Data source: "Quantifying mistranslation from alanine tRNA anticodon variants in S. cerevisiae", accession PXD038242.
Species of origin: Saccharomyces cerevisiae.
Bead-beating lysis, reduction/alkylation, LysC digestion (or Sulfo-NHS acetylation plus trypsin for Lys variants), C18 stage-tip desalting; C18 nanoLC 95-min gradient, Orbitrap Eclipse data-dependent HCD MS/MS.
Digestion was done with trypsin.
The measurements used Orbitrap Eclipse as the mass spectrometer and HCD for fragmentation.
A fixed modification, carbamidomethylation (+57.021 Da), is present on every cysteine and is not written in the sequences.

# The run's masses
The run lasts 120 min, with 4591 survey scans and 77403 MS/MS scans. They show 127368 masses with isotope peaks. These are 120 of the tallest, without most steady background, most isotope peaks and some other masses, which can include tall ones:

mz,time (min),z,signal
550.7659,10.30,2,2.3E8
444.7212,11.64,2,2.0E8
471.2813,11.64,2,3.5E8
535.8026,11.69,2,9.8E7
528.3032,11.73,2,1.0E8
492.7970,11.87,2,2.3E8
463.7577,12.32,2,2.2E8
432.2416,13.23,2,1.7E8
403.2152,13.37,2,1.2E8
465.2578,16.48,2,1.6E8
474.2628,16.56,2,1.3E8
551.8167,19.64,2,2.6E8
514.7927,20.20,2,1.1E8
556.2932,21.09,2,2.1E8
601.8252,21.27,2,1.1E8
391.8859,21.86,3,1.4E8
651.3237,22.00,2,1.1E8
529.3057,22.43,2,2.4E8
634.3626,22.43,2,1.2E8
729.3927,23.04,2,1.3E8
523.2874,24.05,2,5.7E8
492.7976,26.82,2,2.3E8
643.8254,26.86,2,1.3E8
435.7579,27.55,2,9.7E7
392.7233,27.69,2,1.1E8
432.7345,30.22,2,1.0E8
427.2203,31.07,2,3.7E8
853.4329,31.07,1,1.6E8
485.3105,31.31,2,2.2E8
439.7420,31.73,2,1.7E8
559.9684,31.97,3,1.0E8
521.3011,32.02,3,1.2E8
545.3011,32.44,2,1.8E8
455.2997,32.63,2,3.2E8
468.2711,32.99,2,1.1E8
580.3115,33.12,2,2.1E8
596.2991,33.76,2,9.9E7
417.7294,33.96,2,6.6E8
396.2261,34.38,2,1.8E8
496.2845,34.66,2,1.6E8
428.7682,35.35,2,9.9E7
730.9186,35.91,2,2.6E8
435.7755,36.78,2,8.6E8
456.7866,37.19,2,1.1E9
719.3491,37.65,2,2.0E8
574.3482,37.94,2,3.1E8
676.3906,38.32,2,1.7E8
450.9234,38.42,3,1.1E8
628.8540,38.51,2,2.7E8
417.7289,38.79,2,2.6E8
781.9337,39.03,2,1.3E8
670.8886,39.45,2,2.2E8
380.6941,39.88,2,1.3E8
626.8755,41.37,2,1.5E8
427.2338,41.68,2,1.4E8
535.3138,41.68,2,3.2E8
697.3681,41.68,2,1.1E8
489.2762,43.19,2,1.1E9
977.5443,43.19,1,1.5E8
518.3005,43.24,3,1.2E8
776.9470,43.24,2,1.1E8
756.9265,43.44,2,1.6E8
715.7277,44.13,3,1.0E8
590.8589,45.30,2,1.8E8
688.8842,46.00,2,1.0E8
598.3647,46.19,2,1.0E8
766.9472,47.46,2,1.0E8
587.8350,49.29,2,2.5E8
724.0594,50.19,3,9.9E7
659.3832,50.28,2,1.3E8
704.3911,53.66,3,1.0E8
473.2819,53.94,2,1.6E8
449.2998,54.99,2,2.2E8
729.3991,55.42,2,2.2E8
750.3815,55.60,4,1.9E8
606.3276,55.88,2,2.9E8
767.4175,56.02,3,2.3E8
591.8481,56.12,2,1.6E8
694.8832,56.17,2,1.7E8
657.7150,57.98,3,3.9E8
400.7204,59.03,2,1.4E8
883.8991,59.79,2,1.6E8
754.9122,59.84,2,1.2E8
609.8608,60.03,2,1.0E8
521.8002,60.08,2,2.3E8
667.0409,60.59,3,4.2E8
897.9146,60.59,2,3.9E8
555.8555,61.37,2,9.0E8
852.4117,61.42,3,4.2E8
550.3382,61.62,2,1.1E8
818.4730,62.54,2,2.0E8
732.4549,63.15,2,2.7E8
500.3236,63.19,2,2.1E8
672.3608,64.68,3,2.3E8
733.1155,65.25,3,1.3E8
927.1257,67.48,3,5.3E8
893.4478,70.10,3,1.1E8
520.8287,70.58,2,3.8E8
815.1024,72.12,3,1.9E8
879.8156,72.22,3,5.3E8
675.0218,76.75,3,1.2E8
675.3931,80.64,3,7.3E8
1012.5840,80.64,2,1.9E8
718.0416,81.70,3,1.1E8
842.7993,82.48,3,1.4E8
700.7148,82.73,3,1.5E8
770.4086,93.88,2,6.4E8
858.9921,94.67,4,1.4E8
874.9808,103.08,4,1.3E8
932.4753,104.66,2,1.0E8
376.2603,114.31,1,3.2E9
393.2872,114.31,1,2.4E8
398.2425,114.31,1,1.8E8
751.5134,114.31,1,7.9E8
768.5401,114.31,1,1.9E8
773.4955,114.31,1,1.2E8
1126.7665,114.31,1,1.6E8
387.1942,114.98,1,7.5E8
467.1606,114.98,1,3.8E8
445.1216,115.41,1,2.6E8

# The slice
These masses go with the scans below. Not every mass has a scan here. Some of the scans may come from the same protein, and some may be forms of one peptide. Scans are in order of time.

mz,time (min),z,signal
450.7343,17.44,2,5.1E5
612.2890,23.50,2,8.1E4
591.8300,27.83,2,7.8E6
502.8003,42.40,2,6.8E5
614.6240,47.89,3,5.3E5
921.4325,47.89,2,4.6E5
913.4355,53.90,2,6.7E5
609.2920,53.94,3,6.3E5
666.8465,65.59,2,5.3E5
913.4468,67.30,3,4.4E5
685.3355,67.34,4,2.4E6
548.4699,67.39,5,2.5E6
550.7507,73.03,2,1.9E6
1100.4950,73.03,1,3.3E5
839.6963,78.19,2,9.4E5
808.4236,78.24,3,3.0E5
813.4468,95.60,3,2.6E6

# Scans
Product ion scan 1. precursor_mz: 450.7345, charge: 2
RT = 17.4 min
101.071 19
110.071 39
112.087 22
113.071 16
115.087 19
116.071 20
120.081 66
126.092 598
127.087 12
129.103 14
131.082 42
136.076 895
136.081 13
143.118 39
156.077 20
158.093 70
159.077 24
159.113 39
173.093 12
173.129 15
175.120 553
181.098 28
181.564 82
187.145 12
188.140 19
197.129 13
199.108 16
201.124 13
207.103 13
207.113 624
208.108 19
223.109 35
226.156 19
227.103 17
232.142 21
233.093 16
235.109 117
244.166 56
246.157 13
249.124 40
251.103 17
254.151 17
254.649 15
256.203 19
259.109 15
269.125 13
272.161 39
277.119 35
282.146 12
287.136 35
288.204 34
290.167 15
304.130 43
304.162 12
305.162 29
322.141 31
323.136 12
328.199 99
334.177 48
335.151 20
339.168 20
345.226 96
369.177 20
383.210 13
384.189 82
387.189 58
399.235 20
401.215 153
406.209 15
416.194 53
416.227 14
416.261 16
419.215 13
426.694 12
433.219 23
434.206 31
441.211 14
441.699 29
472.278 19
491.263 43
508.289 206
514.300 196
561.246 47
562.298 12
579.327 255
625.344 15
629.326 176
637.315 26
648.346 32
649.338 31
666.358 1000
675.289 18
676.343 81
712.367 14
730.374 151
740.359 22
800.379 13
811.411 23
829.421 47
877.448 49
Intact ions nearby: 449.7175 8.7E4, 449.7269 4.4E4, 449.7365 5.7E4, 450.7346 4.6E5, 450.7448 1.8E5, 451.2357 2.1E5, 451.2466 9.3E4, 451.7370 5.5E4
Interpretation: AYSAYK(ac)R
Confidence: 99%
Alternatives: none
Source protein: Plasma membrane-associated coenzyme Q6 reductase PGA3 (PGA3, Q12746)
Assigned peaks: y1+ = 175.12 | y2+ = 345.23 | y3+ = 508.29 | y4+ = 579.33 | y4++ = 290.17 | y5+ = 666.36 | y6+ = 829.42 | b2+ = 235.11 | b3+ = 322.14 | y1-NH3+ = 158.09 | y2-NH3+ = 328.20 | y3-NH3+ = 491.26 | y4-NH3+ = 562.30 | y5-H2O+ = 648.35 | y5-NH3+ = 649.34 | y6-H2O+ = 811.41 | y6-H2O++ = 406.21 | b3-H2O+ = 304.13 | a2+ = 207.11 | int. SA-CO = 131.08 | int. SA = 159.08 | int. YS-CO = 223.11 | int. YS-H2O = 233.09 | int. YS = 251.10 | int. YK(ac) = 334.18 | R-NH3 immonium = 112.09 | K(ac)-NH3 immonium = 126.09 | Y immonium = 136.08 | K(ac) immonium = 143.12

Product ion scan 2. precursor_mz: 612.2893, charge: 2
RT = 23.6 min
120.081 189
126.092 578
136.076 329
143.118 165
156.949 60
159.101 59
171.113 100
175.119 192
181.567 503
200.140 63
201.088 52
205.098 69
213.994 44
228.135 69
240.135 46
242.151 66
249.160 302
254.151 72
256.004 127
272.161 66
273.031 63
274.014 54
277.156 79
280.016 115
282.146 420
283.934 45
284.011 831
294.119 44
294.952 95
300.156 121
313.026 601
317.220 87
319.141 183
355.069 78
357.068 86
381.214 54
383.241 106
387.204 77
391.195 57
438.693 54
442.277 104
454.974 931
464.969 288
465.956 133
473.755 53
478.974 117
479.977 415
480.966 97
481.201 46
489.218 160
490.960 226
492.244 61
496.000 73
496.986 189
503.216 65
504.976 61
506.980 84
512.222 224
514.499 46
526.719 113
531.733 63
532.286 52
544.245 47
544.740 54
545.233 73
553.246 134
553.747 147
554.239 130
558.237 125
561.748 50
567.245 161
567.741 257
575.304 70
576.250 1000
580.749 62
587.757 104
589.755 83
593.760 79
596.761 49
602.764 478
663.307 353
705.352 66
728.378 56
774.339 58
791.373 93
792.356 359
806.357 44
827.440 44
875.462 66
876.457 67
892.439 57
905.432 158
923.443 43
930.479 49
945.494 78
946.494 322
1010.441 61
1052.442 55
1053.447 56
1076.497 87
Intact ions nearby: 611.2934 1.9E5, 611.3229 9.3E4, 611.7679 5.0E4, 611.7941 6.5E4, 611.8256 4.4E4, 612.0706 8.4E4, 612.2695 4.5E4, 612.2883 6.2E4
Interpretation: FGNLEGNTSER
Confidence: 90%
Alternatives: none
Source protein: Chaotic nuclear migration protein 67 (CNM67, P53865)
Assigned peaks: y1+ = 175.12 | y3+ = 391.20 | y4+ = 492.24 | y6+ = 663.31 | y7+ = 792.36 | y8+ = 905.43 | y10+ = 1076.50 | b2+ = 205.10 | b3+ = 319.14 | y7-H2O+ = 774.34 | b5-NH3+ = 544.25 | F immonium = 120.08

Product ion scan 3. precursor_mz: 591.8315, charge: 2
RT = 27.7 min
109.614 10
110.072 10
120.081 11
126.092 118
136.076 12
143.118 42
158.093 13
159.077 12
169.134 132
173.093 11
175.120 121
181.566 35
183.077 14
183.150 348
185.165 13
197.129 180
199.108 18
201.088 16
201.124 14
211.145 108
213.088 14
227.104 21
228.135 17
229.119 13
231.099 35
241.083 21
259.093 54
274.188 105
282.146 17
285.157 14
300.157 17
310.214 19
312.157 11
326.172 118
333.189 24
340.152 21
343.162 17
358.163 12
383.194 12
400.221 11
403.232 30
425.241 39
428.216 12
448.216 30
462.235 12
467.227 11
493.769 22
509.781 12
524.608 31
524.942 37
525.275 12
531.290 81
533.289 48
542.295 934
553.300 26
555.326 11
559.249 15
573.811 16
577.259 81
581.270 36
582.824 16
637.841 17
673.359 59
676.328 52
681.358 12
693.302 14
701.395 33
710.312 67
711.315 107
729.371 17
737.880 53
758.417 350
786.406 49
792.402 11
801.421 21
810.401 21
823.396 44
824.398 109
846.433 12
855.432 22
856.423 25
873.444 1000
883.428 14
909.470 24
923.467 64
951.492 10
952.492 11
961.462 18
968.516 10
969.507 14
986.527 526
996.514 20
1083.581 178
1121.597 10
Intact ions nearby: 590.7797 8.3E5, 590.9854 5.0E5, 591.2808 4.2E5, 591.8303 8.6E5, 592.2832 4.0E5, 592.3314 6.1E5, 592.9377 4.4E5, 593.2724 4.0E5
Interpretation: VPIDGK(ac)QEVR
Confidence: 99%
Alternatives: none
Source protein: Plasma membrane-associated coenzyme Q6 reductase PGA3 (PGA3, Q12746)
Assigned peaks: y1+ = 175.12 | y2+ = 274.19 | y3+ = 403.23 | y4+ = 531.29 | y5+ = 701.40 | y6+ = 758.42 | y7+ = 873.44 | y8+ = 986.53 | y8++ = 493.77 | y9+ = 1083.58 | y9++ = 542.30 | b2+ = 197.13 | b3+ = 310.21 | b4+ = 425.24 | b8+ = 909.47 | y1-NH3+ = 158.09 | y7-H2O+ = 855.43 | y7-NH3+ = 856.42 | y8-H2O+ = 968.52 | y8-NH3+ = 969.51 | y9-H2O++ = 533.29 | a2+ = 169.13 | precursor-H2O++ = 582.82 | int. PI-CO = 183.15 | int. ID-CO = 201.12 | int. PI = 211.15 | int. GK(ac) = 228.14 | int. ID = 229.12 | int. PID = 326.17 | int. DGK(ac) = 343.16 | int. PIDG = 383.19 | int. K(ac)QE = 428.22 | int. PIDGK(ac) = 553.30 | int. PIDGK(ac)Q = 681.36 | K(ac)-NH3 immonium = 126.09 | K(ac) immonium = 143.12
Further peaks fit a co-eluting peptide: EEVIENYER [z=2] - b2+ = 259.09 | b3+ = 358.16 | y3+ = 467.23 | y4+ = 581.27 | y5+ = 710.31 | y6+ = 823.40

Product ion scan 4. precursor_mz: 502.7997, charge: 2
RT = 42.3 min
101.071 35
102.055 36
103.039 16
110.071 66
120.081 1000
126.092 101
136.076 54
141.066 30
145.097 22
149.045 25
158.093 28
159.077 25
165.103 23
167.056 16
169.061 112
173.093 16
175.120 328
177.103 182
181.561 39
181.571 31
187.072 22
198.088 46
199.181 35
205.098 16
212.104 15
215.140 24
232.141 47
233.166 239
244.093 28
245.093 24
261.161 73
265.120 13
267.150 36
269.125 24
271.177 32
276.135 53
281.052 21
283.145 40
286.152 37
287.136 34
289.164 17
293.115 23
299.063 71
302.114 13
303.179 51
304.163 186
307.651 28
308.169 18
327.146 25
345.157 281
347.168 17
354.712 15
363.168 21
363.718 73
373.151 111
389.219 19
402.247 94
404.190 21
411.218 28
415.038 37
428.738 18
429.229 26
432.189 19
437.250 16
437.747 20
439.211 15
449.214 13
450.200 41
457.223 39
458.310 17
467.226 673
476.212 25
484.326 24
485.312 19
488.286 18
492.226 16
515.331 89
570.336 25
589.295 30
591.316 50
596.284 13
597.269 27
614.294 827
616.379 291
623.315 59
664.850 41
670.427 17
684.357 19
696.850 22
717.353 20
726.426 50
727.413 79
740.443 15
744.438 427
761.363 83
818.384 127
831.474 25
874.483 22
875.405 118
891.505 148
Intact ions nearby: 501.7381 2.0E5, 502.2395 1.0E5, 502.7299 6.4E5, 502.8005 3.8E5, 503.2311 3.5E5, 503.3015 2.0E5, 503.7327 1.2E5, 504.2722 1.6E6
Interpretation: IFQTLVQR
Confidence: 99%
Alternatives: none
Source protein: Aminodeoxychorismate synthase (ABZ1, P37254)
Assigned peaks: y1+ = 175.12 | y2+ = 303.18 | y3+ = 402.25 | y4+ = 515.33 | y5+ = 616.38 | y6+ = 744.44 | y7+ = 891.51 | b2+ = 261.16 | b3+ = 389.22 | y1-NH3+ = 158.09 | y2-NH3+ = 286.15 | y6-H2O+ = 726.43 | y6-NH3+ = 727.41 | y6-H2O++ = 363.72 | y7-NH3+ = 874.48 | y7-H2O++ = 437.25 | y7-NH3++ = 437.75 | a2+ = 233.17 | Q immonium = 101.07 | F immonium = 120.08
Further peaks fit a co-eluting peptide: EGGFFYER [z=2] - b2+ = 187.07 | b3+ = 244.09 | y2+ = 304.16 | y3+ = 467.23 | y4+ = 614.29 | y5+ = 761.36 | y6+ = 818.38 | y7+ = 875.41

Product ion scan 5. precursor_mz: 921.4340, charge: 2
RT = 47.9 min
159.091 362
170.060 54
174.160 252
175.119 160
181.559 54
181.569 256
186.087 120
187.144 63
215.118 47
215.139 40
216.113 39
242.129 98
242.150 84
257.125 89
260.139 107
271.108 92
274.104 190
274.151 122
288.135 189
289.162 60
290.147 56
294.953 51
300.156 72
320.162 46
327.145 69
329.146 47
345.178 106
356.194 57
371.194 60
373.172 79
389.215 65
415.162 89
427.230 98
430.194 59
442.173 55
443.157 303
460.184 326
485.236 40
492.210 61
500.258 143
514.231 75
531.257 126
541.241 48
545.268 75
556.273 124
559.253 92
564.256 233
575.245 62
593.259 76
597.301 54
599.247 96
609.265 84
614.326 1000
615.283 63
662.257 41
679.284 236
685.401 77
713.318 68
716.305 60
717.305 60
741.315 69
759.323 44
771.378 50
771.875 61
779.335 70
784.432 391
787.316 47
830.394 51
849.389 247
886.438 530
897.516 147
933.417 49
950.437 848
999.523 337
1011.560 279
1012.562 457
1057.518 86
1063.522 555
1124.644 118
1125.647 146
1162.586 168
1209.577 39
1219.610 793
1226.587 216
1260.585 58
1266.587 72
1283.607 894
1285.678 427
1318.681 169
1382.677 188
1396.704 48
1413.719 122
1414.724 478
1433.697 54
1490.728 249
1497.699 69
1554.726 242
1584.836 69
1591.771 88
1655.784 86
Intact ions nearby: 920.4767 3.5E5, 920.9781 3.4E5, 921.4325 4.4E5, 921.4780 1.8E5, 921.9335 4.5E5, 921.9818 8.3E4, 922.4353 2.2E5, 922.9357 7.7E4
Interpretation: WTGDVGYITK(ac)DQM(ox)NR
Confidence: 99%
Alternatives: none
Source protein: Plasma membrane-associated coenzyme Q6 reductase PGA3 (PGA3, Q12746)
Assigned peaks: y1+ = 175.12 | y2+ = 289.16 | y4+ = 564.26 | y5+ = 679.28 | y6+ = 849.39 | y7+ = 950.44 | y8+ = 1063.52 | y9+ = 1226.59 | y10+ = 1283.61 | y11+ = 1382.68 | y12+ = 1497.70 | y13+ = 1554.73 | y14+ = 1655.78 | b2+ = 288.14 | b4+ = 460.18 | b5+ = 559.25 | b7+ = 779.34 | y4-CH4SO+ = 500.26 | y5-CH4SO+ = 615.28 | y5-NH3+ = 662.26 | y7-CH4SO+ = 886.44 | y7-NH3+ = 933.42 | y8-CH4SO+ = 999.52 | y9-CH4SO+ = 1162.59 | y10-CH4SO+ = 1219.61 | y10-NH3+ = 1266.59 | y11-CH4SO+ = 1318.68 | y12-CH4SO+ = 1433.70 | y13-CH4SO+ = 1490.73 | y14-CH4SO+ = 1591.77 | b3-H2O+ = 327.15 | b4-H2O+ = 442.17 | b5-H2O+ = 541.24 | b11-H2O+ = 1260.59 | a2+ = 260.14 | a5+ = 531.26 | int. TGD = 274.10 | int. VGY = 320.16 | int. GDVG = 329.15 | int. TGDV = 373.17 | W immonium = 159.09

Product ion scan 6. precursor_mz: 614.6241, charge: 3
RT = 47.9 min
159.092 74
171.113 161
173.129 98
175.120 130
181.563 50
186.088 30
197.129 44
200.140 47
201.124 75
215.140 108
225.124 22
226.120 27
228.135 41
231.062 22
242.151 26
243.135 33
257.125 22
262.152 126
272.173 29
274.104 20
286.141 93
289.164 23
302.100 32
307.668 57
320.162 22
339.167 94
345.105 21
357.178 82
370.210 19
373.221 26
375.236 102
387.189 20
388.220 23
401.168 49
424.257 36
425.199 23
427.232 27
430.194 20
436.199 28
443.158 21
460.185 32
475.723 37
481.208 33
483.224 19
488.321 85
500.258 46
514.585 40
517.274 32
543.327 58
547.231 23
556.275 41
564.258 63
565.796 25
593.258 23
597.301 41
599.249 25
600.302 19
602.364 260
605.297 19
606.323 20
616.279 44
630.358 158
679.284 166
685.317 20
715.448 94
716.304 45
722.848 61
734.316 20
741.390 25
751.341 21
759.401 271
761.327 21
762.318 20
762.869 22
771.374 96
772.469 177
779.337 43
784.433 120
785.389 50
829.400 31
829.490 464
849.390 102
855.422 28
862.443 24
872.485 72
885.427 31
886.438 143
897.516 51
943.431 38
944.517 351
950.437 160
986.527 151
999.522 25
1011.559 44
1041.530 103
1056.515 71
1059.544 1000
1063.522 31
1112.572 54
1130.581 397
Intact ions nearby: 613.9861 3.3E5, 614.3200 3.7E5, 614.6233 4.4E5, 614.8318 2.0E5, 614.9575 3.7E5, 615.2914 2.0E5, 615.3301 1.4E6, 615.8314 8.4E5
The same neutral mass as scan 5, at another charge and at about the same time. Shared peaks include scan 5's b7+, y1+, y2+, y4+, y5+, y6+, y7+ and y8+.
Interpretation: WTGDVGYITK(ac)DQM(ox)NR
Confidence: 90%
Alternatives: none
Source protein: Plasma membrane-associated coenzyme Q6 reductase PGA3 (PGA3, Q12746)
Assigned peaks: y1+ = 175.12 | y2+ = 289.16 | y3+ = 436.20 | y4+ = 564.26 | y5+ = 679.28 | y6+ = 849.39 | y6++ = 425.20 | y7+ = 950.44 | y7++ = 475.72 | y8+ = 1063.52 | b4+ = 460.19 | b6+ = 616.28 | b7+ = 779.34 | y4-CH4SO+ = 500.26 | y4-NH3+ = 547.23 | y6-CH4SO+ = 785.39 | y7-CH4SO+ = 886.44 | y8-CH4SO+ = 999.52 | b7-H2O+ = 761.33 | a7+ = 751.34 | W immonium = 159.09
Further peaks fit a co-eluting peptide: VADDGGLNLISR [z=2] - b2+ = 171.11 | y2+ = 262.15 | b3+ = 286.14 | y3+ = 375.24 | b4+ = 401.17 | y4+ = 488.32 | y5+ = 602.36 | y6+ = 715.45 | y7+ = 772.47 | y8+ = 829.49 | b9+ = 855.42 | y9+ = 944.52 | y10+ = 1059.54 | y11+ = 1130.58

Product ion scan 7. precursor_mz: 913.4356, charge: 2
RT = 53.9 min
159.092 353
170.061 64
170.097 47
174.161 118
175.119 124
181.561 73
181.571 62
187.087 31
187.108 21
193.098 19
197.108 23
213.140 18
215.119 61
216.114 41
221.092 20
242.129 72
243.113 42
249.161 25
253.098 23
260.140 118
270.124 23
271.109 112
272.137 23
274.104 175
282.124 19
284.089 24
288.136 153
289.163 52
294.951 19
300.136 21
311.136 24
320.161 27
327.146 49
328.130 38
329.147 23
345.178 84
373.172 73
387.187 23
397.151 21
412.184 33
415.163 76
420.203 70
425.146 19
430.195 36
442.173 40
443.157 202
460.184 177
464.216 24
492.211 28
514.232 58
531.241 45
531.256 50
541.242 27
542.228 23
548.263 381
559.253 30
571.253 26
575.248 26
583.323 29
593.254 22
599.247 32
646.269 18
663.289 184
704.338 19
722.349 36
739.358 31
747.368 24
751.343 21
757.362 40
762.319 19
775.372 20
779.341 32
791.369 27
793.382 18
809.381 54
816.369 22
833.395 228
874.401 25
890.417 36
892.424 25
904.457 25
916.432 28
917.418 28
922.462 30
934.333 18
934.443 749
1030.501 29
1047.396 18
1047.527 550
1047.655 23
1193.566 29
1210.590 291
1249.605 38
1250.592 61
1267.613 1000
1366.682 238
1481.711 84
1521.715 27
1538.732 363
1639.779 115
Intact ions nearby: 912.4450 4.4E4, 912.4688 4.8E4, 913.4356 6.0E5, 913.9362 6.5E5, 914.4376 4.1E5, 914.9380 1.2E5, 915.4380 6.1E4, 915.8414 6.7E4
Against scan 6, this peptide measures about 15.99 Da lighter. Recurring here: scan 6's b4+, b7+, y1+ and y2+. Moved by the same mass: scan 6's y3+ to 420.20, y4+ to 548.26, y5+ to 663.29, y6+ to 833.40, y7+ to 934.44.
Interpretation: WTGDVGYITK(ac)DQMNR
Confidence: 99%
Alternatives: none
Source protein: Plasma membrane-associated coenzyme Q6 reductase PGA3 (PGA3, Q12746)
Assigned peaks: y1+ = 175.12 | y2+ = 289.16 | y3+ = 420.20 | y4+ = 548.26 | y5+ = 663.29 | y6+ = 833.40 | y7+ = 934.44 | y8+ = 1047.53 | y9+ = 1210.59 | y10+ = 1267.61 | y11+ = 1366.68 | y12+ = 1481.71 | y13+ = 1538.73 | y14+ = 1639.78 | b2+ = 288.14 | b4+ = 460.18 | b5+ = 559.25 | b7+ = 779.34 | b8+ = 892.42 | y2-NH3+ = 272.14 | y4-NH3+ = 531.24 | y5-NH3+ = 646.27 | y6-NH3+ = 816.37 | y7-H2O+ = 916.43 | y7-NH3+ = 917.42 | y8-NH3+ = 1030.50 | y9-NH3+ = 1193.57 | y10-H2O+ = 1249.61 | y10-NH3+ = 1250.59 | y13-NH3+ = 1521.72 | b2-H2O+ = 270.12 | b3-H2O+ = 327.15 | b4-H2O+ = 442.17 | b5-H2O+ = 541.24 | a2+ = 260.14 | a5+ = 531.26 | a7+ = 751.34 | int. GY-CO = 193.10 | int. GY = 221.09 | int. TGD = 274.10 | int. VGY = 320.16 | int. GDVG = 329.15 | int. TGDV = 373.17 | int. TK(ac)D = 387.19 | W immonium = 159.09

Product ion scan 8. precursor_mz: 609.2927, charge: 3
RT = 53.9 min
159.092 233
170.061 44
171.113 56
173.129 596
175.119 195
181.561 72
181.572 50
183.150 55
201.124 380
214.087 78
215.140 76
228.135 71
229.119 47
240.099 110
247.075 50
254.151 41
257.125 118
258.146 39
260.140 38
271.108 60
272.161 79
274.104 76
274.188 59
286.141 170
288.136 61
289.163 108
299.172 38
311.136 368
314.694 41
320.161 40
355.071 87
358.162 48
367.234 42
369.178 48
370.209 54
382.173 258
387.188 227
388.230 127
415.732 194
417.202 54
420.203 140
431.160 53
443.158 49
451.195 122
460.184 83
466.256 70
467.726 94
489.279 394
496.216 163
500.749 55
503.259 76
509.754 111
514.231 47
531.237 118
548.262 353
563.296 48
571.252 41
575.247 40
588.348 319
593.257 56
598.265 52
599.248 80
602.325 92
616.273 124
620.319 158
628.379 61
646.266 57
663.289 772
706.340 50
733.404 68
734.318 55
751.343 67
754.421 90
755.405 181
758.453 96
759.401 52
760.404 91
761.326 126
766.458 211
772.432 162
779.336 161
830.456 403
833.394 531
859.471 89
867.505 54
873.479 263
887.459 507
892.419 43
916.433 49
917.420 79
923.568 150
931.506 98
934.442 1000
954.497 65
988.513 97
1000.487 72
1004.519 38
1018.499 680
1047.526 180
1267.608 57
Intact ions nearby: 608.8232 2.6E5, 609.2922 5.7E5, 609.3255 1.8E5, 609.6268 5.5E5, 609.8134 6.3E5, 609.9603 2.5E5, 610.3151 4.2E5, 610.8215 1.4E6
Same neutral mass as scan 7, at another charge and at about the same time. The peaks in common include that scan's y2+, y3+, y4+, y5+, y6+, y7+, y8+ and y10+.
Interpretation: WTGDVGYITK(ac)DQMNR
Confidence: 99%
Alternatives: none
Source protein: Plasma membrane-associated coenzyme Q6 reductase PGA3 (PGA3, Q12746)
Assigned peaks: y1+ = 175.12 | y2+ = 289.16 | y3+ = 420.20 | y4+ = 548.26 | y5+ = 663.29 | y6+ = 833.39 | y6++ = 417.20 | y7+ = 934.44 | y7++ = 467.73 | y8+ = 1047.53 | y10+ = 1267.61 | b2+ = 288.14 | b4+ = 460.18 | b6+ = 616.27 | b7+ = 779.34 | b8+ = 892.42 | y4-NH3+ = 531.24 | y5-NH3+ = 646.27 | y7-H2O+ = 916.43 | y7-NH3+ = 917.42 | b6-H2O+ = 598.27 | b7-H2O+ = 761.33 | a2+ = 260.14 | a7+ = 751.34 | int. TGD = 274.10 | int. VGY = 320.16 | int. TK(ac)D-H2O = 369.18 | int. TK(ac)D = 387.19 | W immonium = 159.09

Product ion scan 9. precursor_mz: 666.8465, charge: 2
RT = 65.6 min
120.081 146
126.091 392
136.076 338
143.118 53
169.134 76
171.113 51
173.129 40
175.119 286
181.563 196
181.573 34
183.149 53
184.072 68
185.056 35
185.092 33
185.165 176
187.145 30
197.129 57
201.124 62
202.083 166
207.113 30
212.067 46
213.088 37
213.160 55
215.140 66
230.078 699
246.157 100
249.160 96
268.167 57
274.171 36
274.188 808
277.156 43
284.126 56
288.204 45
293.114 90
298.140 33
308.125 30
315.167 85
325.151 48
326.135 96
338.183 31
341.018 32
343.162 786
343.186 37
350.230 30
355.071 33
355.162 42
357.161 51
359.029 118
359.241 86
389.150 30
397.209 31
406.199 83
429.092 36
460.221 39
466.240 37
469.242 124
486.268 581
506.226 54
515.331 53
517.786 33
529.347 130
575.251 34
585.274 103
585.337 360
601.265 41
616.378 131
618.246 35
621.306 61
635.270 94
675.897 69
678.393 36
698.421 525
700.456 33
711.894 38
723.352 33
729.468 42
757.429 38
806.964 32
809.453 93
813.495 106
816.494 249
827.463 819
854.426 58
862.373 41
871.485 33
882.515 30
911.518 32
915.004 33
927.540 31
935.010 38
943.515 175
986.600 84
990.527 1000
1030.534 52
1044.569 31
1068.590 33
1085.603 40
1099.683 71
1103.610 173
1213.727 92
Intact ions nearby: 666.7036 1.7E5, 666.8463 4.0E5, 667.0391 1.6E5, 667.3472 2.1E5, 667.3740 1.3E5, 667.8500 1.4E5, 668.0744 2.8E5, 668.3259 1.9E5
Interpretation: NDLYELVPDVR
Confidence: 99%
Alternatives: none
Source protein: Aminodeoxychorismate synthase (ABZ1, P37254)
Assigned peaks: y1+ = 175.12 | y2+ = 274.19 | y4+ = 486.27 | y5+ = 585.34 | y6+ = 698.42 | y7+ = 827.46 | y8+ = 990.53 | y9+ = 1103.61 | b2+ = 230.08 | b3+ = 343.16 | b4+ = 506.23 | b5+ = 635.27 | y4-NH3+ = 469.24 | y7-H2O+ = 809.45 | y9-H2O+ = 1085.60 | b2-H2O+ = 212.07 | b3-H2O+ = 325.15 | b3-NH3+ = 326.14 | b5-NH3+ = 618.25 | a2+ = 202.08 | a3+ = 315.17 | int. VP-CO = 169.13 | int. PD-CO = 185.09 | int. LV-CO = 185.17 | int. VP = 197.13 | int. PD = 213.09 | int. LV = 213.16 | int. LY-CO = 249.16 | int. LY = 277.16 | int. YE = 293.11 | int. LYE = 406.20 | Y immonium = 136.08

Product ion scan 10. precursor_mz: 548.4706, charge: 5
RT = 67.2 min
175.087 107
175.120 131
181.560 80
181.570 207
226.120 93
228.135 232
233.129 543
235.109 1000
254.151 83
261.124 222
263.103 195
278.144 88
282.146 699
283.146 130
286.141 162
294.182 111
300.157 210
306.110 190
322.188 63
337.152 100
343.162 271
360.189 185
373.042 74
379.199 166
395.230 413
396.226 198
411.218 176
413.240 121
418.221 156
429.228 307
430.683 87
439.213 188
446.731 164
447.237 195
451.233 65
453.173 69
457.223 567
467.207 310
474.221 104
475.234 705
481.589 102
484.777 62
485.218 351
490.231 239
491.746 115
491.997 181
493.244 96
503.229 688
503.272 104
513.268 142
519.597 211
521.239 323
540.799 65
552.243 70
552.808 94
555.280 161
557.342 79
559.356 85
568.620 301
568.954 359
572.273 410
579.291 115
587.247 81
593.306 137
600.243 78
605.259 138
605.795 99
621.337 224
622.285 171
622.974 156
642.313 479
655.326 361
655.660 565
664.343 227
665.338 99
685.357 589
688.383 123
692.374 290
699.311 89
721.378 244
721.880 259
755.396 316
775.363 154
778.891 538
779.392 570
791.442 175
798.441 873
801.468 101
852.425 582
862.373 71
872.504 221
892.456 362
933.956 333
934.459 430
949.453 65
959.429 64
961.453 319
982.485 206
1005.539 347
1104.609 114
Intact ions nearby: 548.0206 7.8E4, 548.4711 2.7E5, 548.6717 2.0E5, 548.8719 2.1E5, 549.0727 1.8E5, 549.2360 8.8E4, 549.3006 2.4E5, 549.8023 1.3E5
Interpretation: DFGK(ac)DK(ac)PYFDAEHVIHISHGWR
Confidence: 80%
Alternatives: none
Source protein: Glycerol-1-phosphate phosphohydrolase 1 (GPP1, P41277), if the peptide is right
Assigned peaks: y1+ = 175.12 | y3+ = 418.22 | y4+ = 555.28 | y4++ = 278.14 | y5+ = 642.31 | y6+ = 755.40 | y7+ = 892.46 | y7++ = 446.73 | y8+ = 1005.54 | y8++ = 503.27 | y9+ = 1104.61 | y9++ = 552.81 | y10++ = 621.34 | y12++ = 721.38 | y13++ = 778.89 | y13+++ = 519.60 | y14++ = 852.43 | y14+++ = 568.62 | y15++ = 933.96 | y15+++ = 622.97 | y16++ = 982.49 | y16+++ = 655.33 | b2+ = 263.10 | b4+ = 490.23 | b5+ = 605.26 | b6+ = 775.36 | b5-H2O+ = 587.25 | a2+ = 235.11 | int. GK(ac)D = 343.16 | int. DAEH = 453.17 | int. GK(ac)DK(ac) = 513.27 | y14+++ M+1 = 568.95 | y16+++ M+1 = 655.66 | y12++ M+1 = 721.88 | y13++ M+1 = 779.39 | y15++ M+1 = 934.46

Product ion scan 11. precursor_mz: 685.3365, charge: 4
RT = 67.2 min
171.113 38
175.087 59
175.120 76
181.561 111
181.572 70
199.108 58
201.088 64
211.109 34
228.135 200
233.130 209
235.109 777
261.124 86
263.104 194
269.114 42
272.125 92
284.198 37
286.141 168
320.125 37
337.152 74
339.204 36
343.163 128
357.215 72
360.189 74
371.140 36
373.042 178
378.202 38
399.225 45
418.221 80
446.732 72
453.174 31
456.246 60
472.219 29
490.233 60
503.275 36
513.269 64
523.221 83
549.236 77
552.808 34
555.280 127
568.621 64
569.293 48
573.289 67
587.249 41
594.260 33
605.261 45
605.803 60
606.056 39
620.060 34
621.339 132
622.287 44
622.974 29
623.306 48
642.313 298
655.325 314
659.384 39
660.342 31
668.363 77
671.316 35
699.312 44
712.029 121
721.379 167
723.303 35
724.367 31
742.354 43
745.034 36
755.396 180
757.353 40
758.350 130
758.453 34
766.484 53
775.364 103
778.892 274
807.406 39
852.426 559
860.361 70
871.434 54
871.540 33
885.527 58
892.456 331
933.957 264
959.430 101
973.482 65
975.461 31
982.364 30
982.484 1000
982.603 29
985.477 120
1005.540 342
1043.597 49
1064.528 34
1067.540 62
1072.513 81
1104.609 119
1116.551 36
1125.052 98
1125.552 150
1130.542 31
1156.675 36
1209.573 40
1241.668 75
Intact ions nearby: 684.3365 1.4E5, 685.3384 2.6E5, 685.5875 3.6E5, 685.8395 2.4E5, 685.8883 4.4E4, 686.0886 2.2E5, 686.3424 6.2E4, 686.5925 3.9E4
Interpretation: DFGK(ac)DK(ac)PYFDAEHVIHISHGWR
Confidence: 90%
Alternatives: none
Source protein: Glycerol-1-phosphate phosphohydrolase 1 (GPP1, P41277)
Assigned peaks: y1+ = 175.12 | y3+ = 418.22 | y4+ = 555.28 | y5+ = 642.31 | y6+ = 755.40 | y6++ = 378.20 | y7+ = 892.46 | y7++ = 446.73 | y8+ = 1005.54 | y8++ = 503.28 | y9+ = 1104.61 | y9++ = 552.81 | y10+ = 1241.67 | y10++ = 621.34 | y12++ = 721.38 | y13++ = 778.89 | y14++ = 852.43 | y14+++ = 568.62 | y15++ = 933.96 | y15+++ = 622.97 | y16++ = 982.48 | y16+++ = 655.33 | y17++ = 1067.54 | y17+++ = 712.03 | y18++ = 1125.05 | b2+ = 263.10 | b3+ = 320.13 | b4+ = 490.23 | b5+ = 605.26 | b6+ = 775.36 | y16-H2O++ = 973.48 | b4-H2O+ = 472.22 | b5-H2O+ = 587.25 | b6-H2O+ = 757.35 | a2+ = 235.11 | int. AE = 201.09 | int. GK(ac) = 228.14 | int. PY-CO = 233.13 | int. PY = 261.12 | int. K(ac)D = 286.14 | int. GK(ac)D = 343.16 | int. DAEH = 453.17 | int. K(ac)DK(ac) = 456.25 | int. GK(ac)DK(ac) = 513.27 | int. PYFD = 523.22 | int. PYFDA = 594.26 | int. PYFDAE = 723.30 | y15+++ M+1 = 623.31 | y18++ M+1 = 1125.55

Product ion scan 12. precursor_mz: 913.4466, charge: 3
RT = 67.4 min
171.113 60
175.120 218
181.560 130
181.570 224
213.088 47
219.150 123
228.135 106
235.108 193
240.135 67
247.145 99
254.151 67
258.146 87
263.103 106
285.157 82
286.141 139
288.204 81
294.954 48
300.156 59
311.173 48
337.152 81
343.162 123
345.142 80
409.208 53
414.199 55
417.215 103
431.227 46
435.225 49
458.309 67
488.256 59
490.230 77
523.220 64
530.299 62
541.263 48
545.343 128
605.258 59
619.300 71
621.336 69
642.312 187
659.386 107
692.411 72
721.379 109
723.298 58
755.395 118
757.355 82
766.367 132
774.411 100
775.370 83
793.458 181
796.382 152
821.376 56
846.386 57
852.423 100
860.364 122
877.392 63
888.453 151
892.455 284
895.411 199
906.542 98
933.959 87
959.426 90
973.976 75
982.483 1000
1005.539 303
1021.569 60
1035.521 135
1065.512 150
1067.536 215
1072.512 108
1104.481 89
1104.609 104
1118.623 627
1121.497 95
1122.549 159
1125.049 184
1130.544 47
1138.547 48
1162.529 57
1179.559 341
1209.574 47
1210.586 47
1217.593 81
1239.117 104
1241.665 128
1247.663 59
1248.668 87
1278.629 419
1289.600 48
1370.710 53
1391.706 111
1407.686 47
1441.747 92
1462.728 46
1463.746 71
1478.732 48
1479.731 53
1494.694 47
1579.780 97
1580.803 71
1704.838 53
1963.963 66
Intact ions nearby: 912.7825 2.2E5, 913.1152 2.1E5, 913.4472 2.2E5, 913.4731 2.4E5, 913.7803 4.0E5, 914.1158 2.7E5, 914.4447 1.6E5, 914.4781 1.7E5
The same neutral mass as scan 11, in a different charge state and at about the same time. Recurring here: scan 11's y10+, y10++, y12++, y14++, y15++, y16++, y17++ and y18++.
Interpretation: DFGK(ac)DK(ac)PYFDAEHVIHISHGWR
Confidence: 90%
Alternatives: none
Source protein: Glycerol-1-phosphate phosphohydrolase 1 (GPP1, P41277)
Assigned peaks: y1+ = 175.12 | y5+ = 642.31 | y6+ = 755.40 | y7+ = 892.46 | y8+ = 1005.54 | y9+ = 1104.61 | y10+ = 1241.67 | y10++ = 621.34 | y11+ = 1370.71 | y12+ = 1441.75 | y12++ = 721.38 | y14++ = 852.42 | y15++ = 933.96 | y16+ = 1963.96 | y16++ = 982.48 | y17++ = 1067.54 | y18++ = 1125.05 | b2+ = 263.10 | b4+ = 490.23 | b5+ = 605.26 | b6+ = 775.37 | y16-NH3++ = 973.98 | b6-H2O+ = 757.36 | a2+ = 235.11 | int. GK(ac)D = 343.16 | int. K(ac)PY = 431.23 | int. PYFD = 523.22 | int. PYFDAE = 723.30

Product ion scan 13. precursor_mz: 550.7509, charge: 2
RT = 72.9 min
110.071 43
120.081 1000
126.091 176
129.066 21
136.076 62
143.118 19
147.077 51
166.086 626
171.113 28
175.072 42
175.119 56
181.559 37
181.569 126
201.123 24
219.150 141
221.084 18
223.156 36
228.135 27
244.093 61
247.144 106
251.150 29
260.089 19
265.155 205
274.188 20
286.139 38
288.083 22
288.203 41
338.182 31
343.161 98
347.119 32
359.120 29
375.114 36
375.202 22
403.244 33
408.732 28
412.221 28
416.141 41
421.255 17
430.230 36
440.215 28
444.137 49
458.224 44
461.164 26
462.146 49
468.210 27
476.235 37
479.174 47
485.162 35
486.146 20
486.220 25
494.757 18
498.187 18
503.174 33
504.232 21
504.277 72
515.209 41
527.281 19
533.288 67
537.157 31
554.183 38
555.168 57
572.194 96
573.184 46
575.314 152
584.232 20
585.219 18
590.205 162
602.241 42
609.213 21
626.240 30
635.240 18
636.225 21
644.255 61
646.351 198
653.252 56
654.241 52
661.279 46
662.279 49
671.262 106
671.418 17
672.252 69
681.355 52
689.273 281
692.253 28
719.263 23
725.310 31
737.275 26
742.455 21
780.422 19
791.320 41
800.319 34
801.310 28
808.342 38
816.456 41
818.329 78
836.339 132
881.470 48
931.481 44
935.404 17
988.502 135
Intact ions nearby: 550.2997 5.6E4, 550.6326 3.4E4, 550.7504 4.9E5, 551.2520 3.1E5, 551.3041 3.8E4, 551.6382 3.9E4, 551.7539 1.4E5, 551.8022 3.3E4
Interpretation: SSGDDQVFVF
Confidence: 99%
Alternatives: none
Source protein: Plasma membrane-associated coenzyme Q6 reductase PGA3 (PGA3, Q12746)
Assigned peaks: y1+ = 166.09 | y2+ = 265.16 | y3+ = 412.22 | b2+ = 175.07 | b4+ = 347.12 | b5+ = 462.15 | b6+ = 590.21 | b7+ = 689.27 | b8+ = 836.34 | b9+ = 935.40 | y2-H2O+ = 247.14 | b5-H2O+ = 444.14 | b6-H2O+ = 572.19 | b6-NH3+ = 573.18 | b7-H2O+ = 671.26 | b7-NH3+ = 672.25 | b8-H2O+ = 818.33 | a2+ = 147.08 | a7+ = 661.28 | a8+ = 808.34 | int. QV = 228.14 | int. DQ = 244.09 | int. SGD = 260.09 | int. GDD = 288.08 | int. DQV = 343.16 | int. DDQ = 359.12 | int. SGDD = 375.11 | int. QVF = 375.20 | int. GDDQ = 416.14 | F immonium = 120.08

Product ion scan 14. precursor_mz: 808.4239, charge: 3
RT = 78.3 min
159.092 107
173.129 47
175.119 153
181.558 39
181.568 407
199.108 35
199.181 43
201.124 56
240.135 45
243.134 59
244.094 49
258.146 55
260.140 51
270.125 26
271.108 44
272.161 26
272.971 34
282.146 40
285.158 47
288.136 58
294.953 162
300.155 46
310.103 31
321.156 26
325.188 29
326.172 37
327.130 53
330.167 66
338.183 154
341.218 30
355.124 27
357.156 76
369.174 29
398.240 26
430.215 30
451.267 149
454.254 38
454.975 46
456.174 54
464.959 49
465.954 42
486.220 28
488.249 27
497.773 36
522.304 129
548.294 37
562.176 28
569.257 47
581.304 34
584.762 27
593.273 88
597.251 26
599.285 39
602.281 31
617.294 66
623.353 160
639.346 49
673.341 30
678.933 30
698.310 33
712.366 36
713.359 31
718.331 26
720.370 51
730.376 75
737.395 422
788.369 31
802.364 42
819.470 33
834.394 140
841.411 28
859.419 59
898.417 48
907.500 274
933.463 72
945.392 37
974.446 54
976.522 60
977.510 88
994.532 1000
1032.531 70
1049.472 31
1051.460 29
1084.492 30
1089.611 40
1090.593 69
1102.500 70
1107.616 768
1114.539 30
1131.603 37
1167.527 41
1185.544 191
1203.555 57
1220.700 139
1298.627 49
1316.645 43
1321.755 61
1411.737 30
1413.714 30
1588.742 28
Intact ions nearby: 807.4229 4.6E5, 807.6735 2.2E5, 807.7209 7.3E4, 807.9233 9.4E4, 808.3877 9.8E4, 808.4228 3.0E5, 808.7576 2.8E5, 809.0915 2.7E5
Interpretation: WTSLELEDQTIISK(ac)NTALYR
Confidence: 99%
Alternatives: none
Source protein: Plasma membrane-associated coenzyme Q6 reductase PGA3 (PGA3, Q12746)
Assigned peaks: y1+ = 175.12 | y2+ = 338.18 | y3+ = 451.27 | y4+ = 522.30 | y5+ = 623.35 | y6+ = 737.40 | y7+ = 907.50 | y7++ = 454.25 | y8+ = 994.53 | y8++ = 497.77 | y9+ = 1107.62 | y10+ = 1220.70 | y11+ = 1321.76 | b2+ = 288.14 | b4+ = 488.25 | b5+ = 617.29 | b6+ = 730.38 | b7+ = 859.42 | b8+ = 974.45 | b9+ = 1102.50 | b10+ = 1203.56 | b11+ = 1316.65 | y2-NH3+ = 321.16 | y6-NH3+ = 720.37 | y8-H2O+ = 976.52 | y8-NH3+ = 977.51 | y9-H2O+ = 1089.61 | y9-NH3+ = 1090.59 | b2-H2O+ = 270.13 | b3-H2O+ = 357.16 | b5-H2O+ = 599.29 | b6-H2O+ = 712.37 | b7-H2O+ = 841.41 | b9-H2O+ = 1084.49 | b10-H2O+ = 1185.54 | b11-H2O+ = 1298.63 | a2+ = 260.14 | int. SL-CO = 173.13 | int. SL = 201.12 | int. SK(ac)-H2O = 240.14 | int. LE = 243.13 | int. DQ = 244.09 | int. SK(ac) = 258.15 | int. K(ac)N = 285.16 | int. SLE = 330.17 | int. LEDQ = 486.22 | W immonium = 159.09

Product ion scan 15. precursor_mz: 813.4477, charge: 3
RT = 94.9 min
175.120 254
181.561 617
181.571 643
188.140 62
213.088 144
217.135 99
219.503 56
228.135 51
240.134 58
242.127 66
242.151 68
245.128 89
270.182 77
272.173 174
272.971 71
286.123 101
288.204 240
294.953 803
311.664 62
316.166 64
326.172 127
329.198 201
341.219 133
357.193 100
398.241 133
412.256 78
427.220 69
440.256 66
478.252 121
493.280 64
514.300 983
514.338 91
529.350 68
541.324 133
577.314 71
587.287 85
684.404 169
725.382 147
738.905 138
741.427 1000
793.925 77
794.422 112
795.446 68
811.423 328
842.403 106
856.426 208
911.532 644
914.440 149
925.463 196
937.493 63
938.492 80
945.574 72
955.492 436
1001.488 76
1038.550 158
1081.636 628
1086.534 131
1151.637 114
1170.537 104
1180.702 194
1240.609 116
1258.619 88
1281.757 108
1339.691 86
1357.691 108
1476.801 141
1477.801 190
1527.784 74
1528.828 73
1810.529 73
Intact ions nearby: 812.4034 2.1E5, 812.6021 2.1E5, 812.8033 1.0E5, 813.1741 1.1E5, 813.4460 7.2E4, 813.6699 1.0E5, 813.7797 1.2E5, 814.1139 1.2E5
Interpretation: no reliable match

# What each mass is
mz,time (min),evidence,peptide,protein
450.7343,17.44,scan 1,AYSAYK(ac)R,PGA3
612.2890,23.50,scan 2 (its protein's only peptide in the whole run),FGNLEGNTSER,CNM67 (rests on one peptide)
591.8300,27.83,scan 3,VPIDGK(ac)QEVR,PGA3
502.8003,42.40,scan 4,IFQTLVQR,ABZ1
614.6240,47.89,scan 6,WTGDVGYITK(ac)DQM(ox)NR,PGA3
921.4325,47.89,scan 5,WTGDVGYITK(ac)DQM(ox)NR,PGA3
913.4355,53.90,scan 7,WTGDVGYITK(ac)DQMNR,PGA3
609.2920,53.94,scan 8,WTGDVGYITK(ac)DQMNR,PGA3
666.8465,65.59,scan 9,NDLYELVPDVR,ABZ1
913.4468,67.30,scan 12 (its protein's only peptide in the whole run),DFGK(ac)DK(ac)PYFDAEHVIHISHGWR,GPP1 (rests on one peptide)
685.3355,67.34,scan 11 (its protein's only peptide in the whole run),DFGK(ac)DK(ac)PYFDAEHVIHISHGWR,GPP1 (rests on one peptide)
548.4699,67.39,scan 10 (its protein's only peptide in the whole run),DFGK(ac)DK(ac)PYFDAEHVIHISHGWR (uncertain),"GPP1, if the peptide is right (rests on one peptide)"
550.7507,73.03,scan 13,SSGDDQVFVF,PGA3
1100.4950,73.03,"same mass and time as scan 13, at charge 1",SSGDDQVFVF,PGA3
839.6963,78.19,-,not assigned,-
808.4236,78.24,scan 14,WTSLELEDQTIISK(ac)NTALYR,PGA3
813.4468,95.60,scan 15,not assigned,-

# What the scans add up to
- Scans 1, 3, 5, 6, 7, 8, 13 and 14: 5 peptides of Plasma membrane-associated coenzyme Q6 reductase PGA3 (PGA3, Q12746). These scans cover residues 57-63, 72-91, 113-122, 250-264 and 303-312 of its 312 residues.
- Scans 4 and 9: 2 peptides of Aminodeoxychorismate synthase (ABZ1, P37254). These scans cover residues 540-547 and 632-642 of its 787 residues.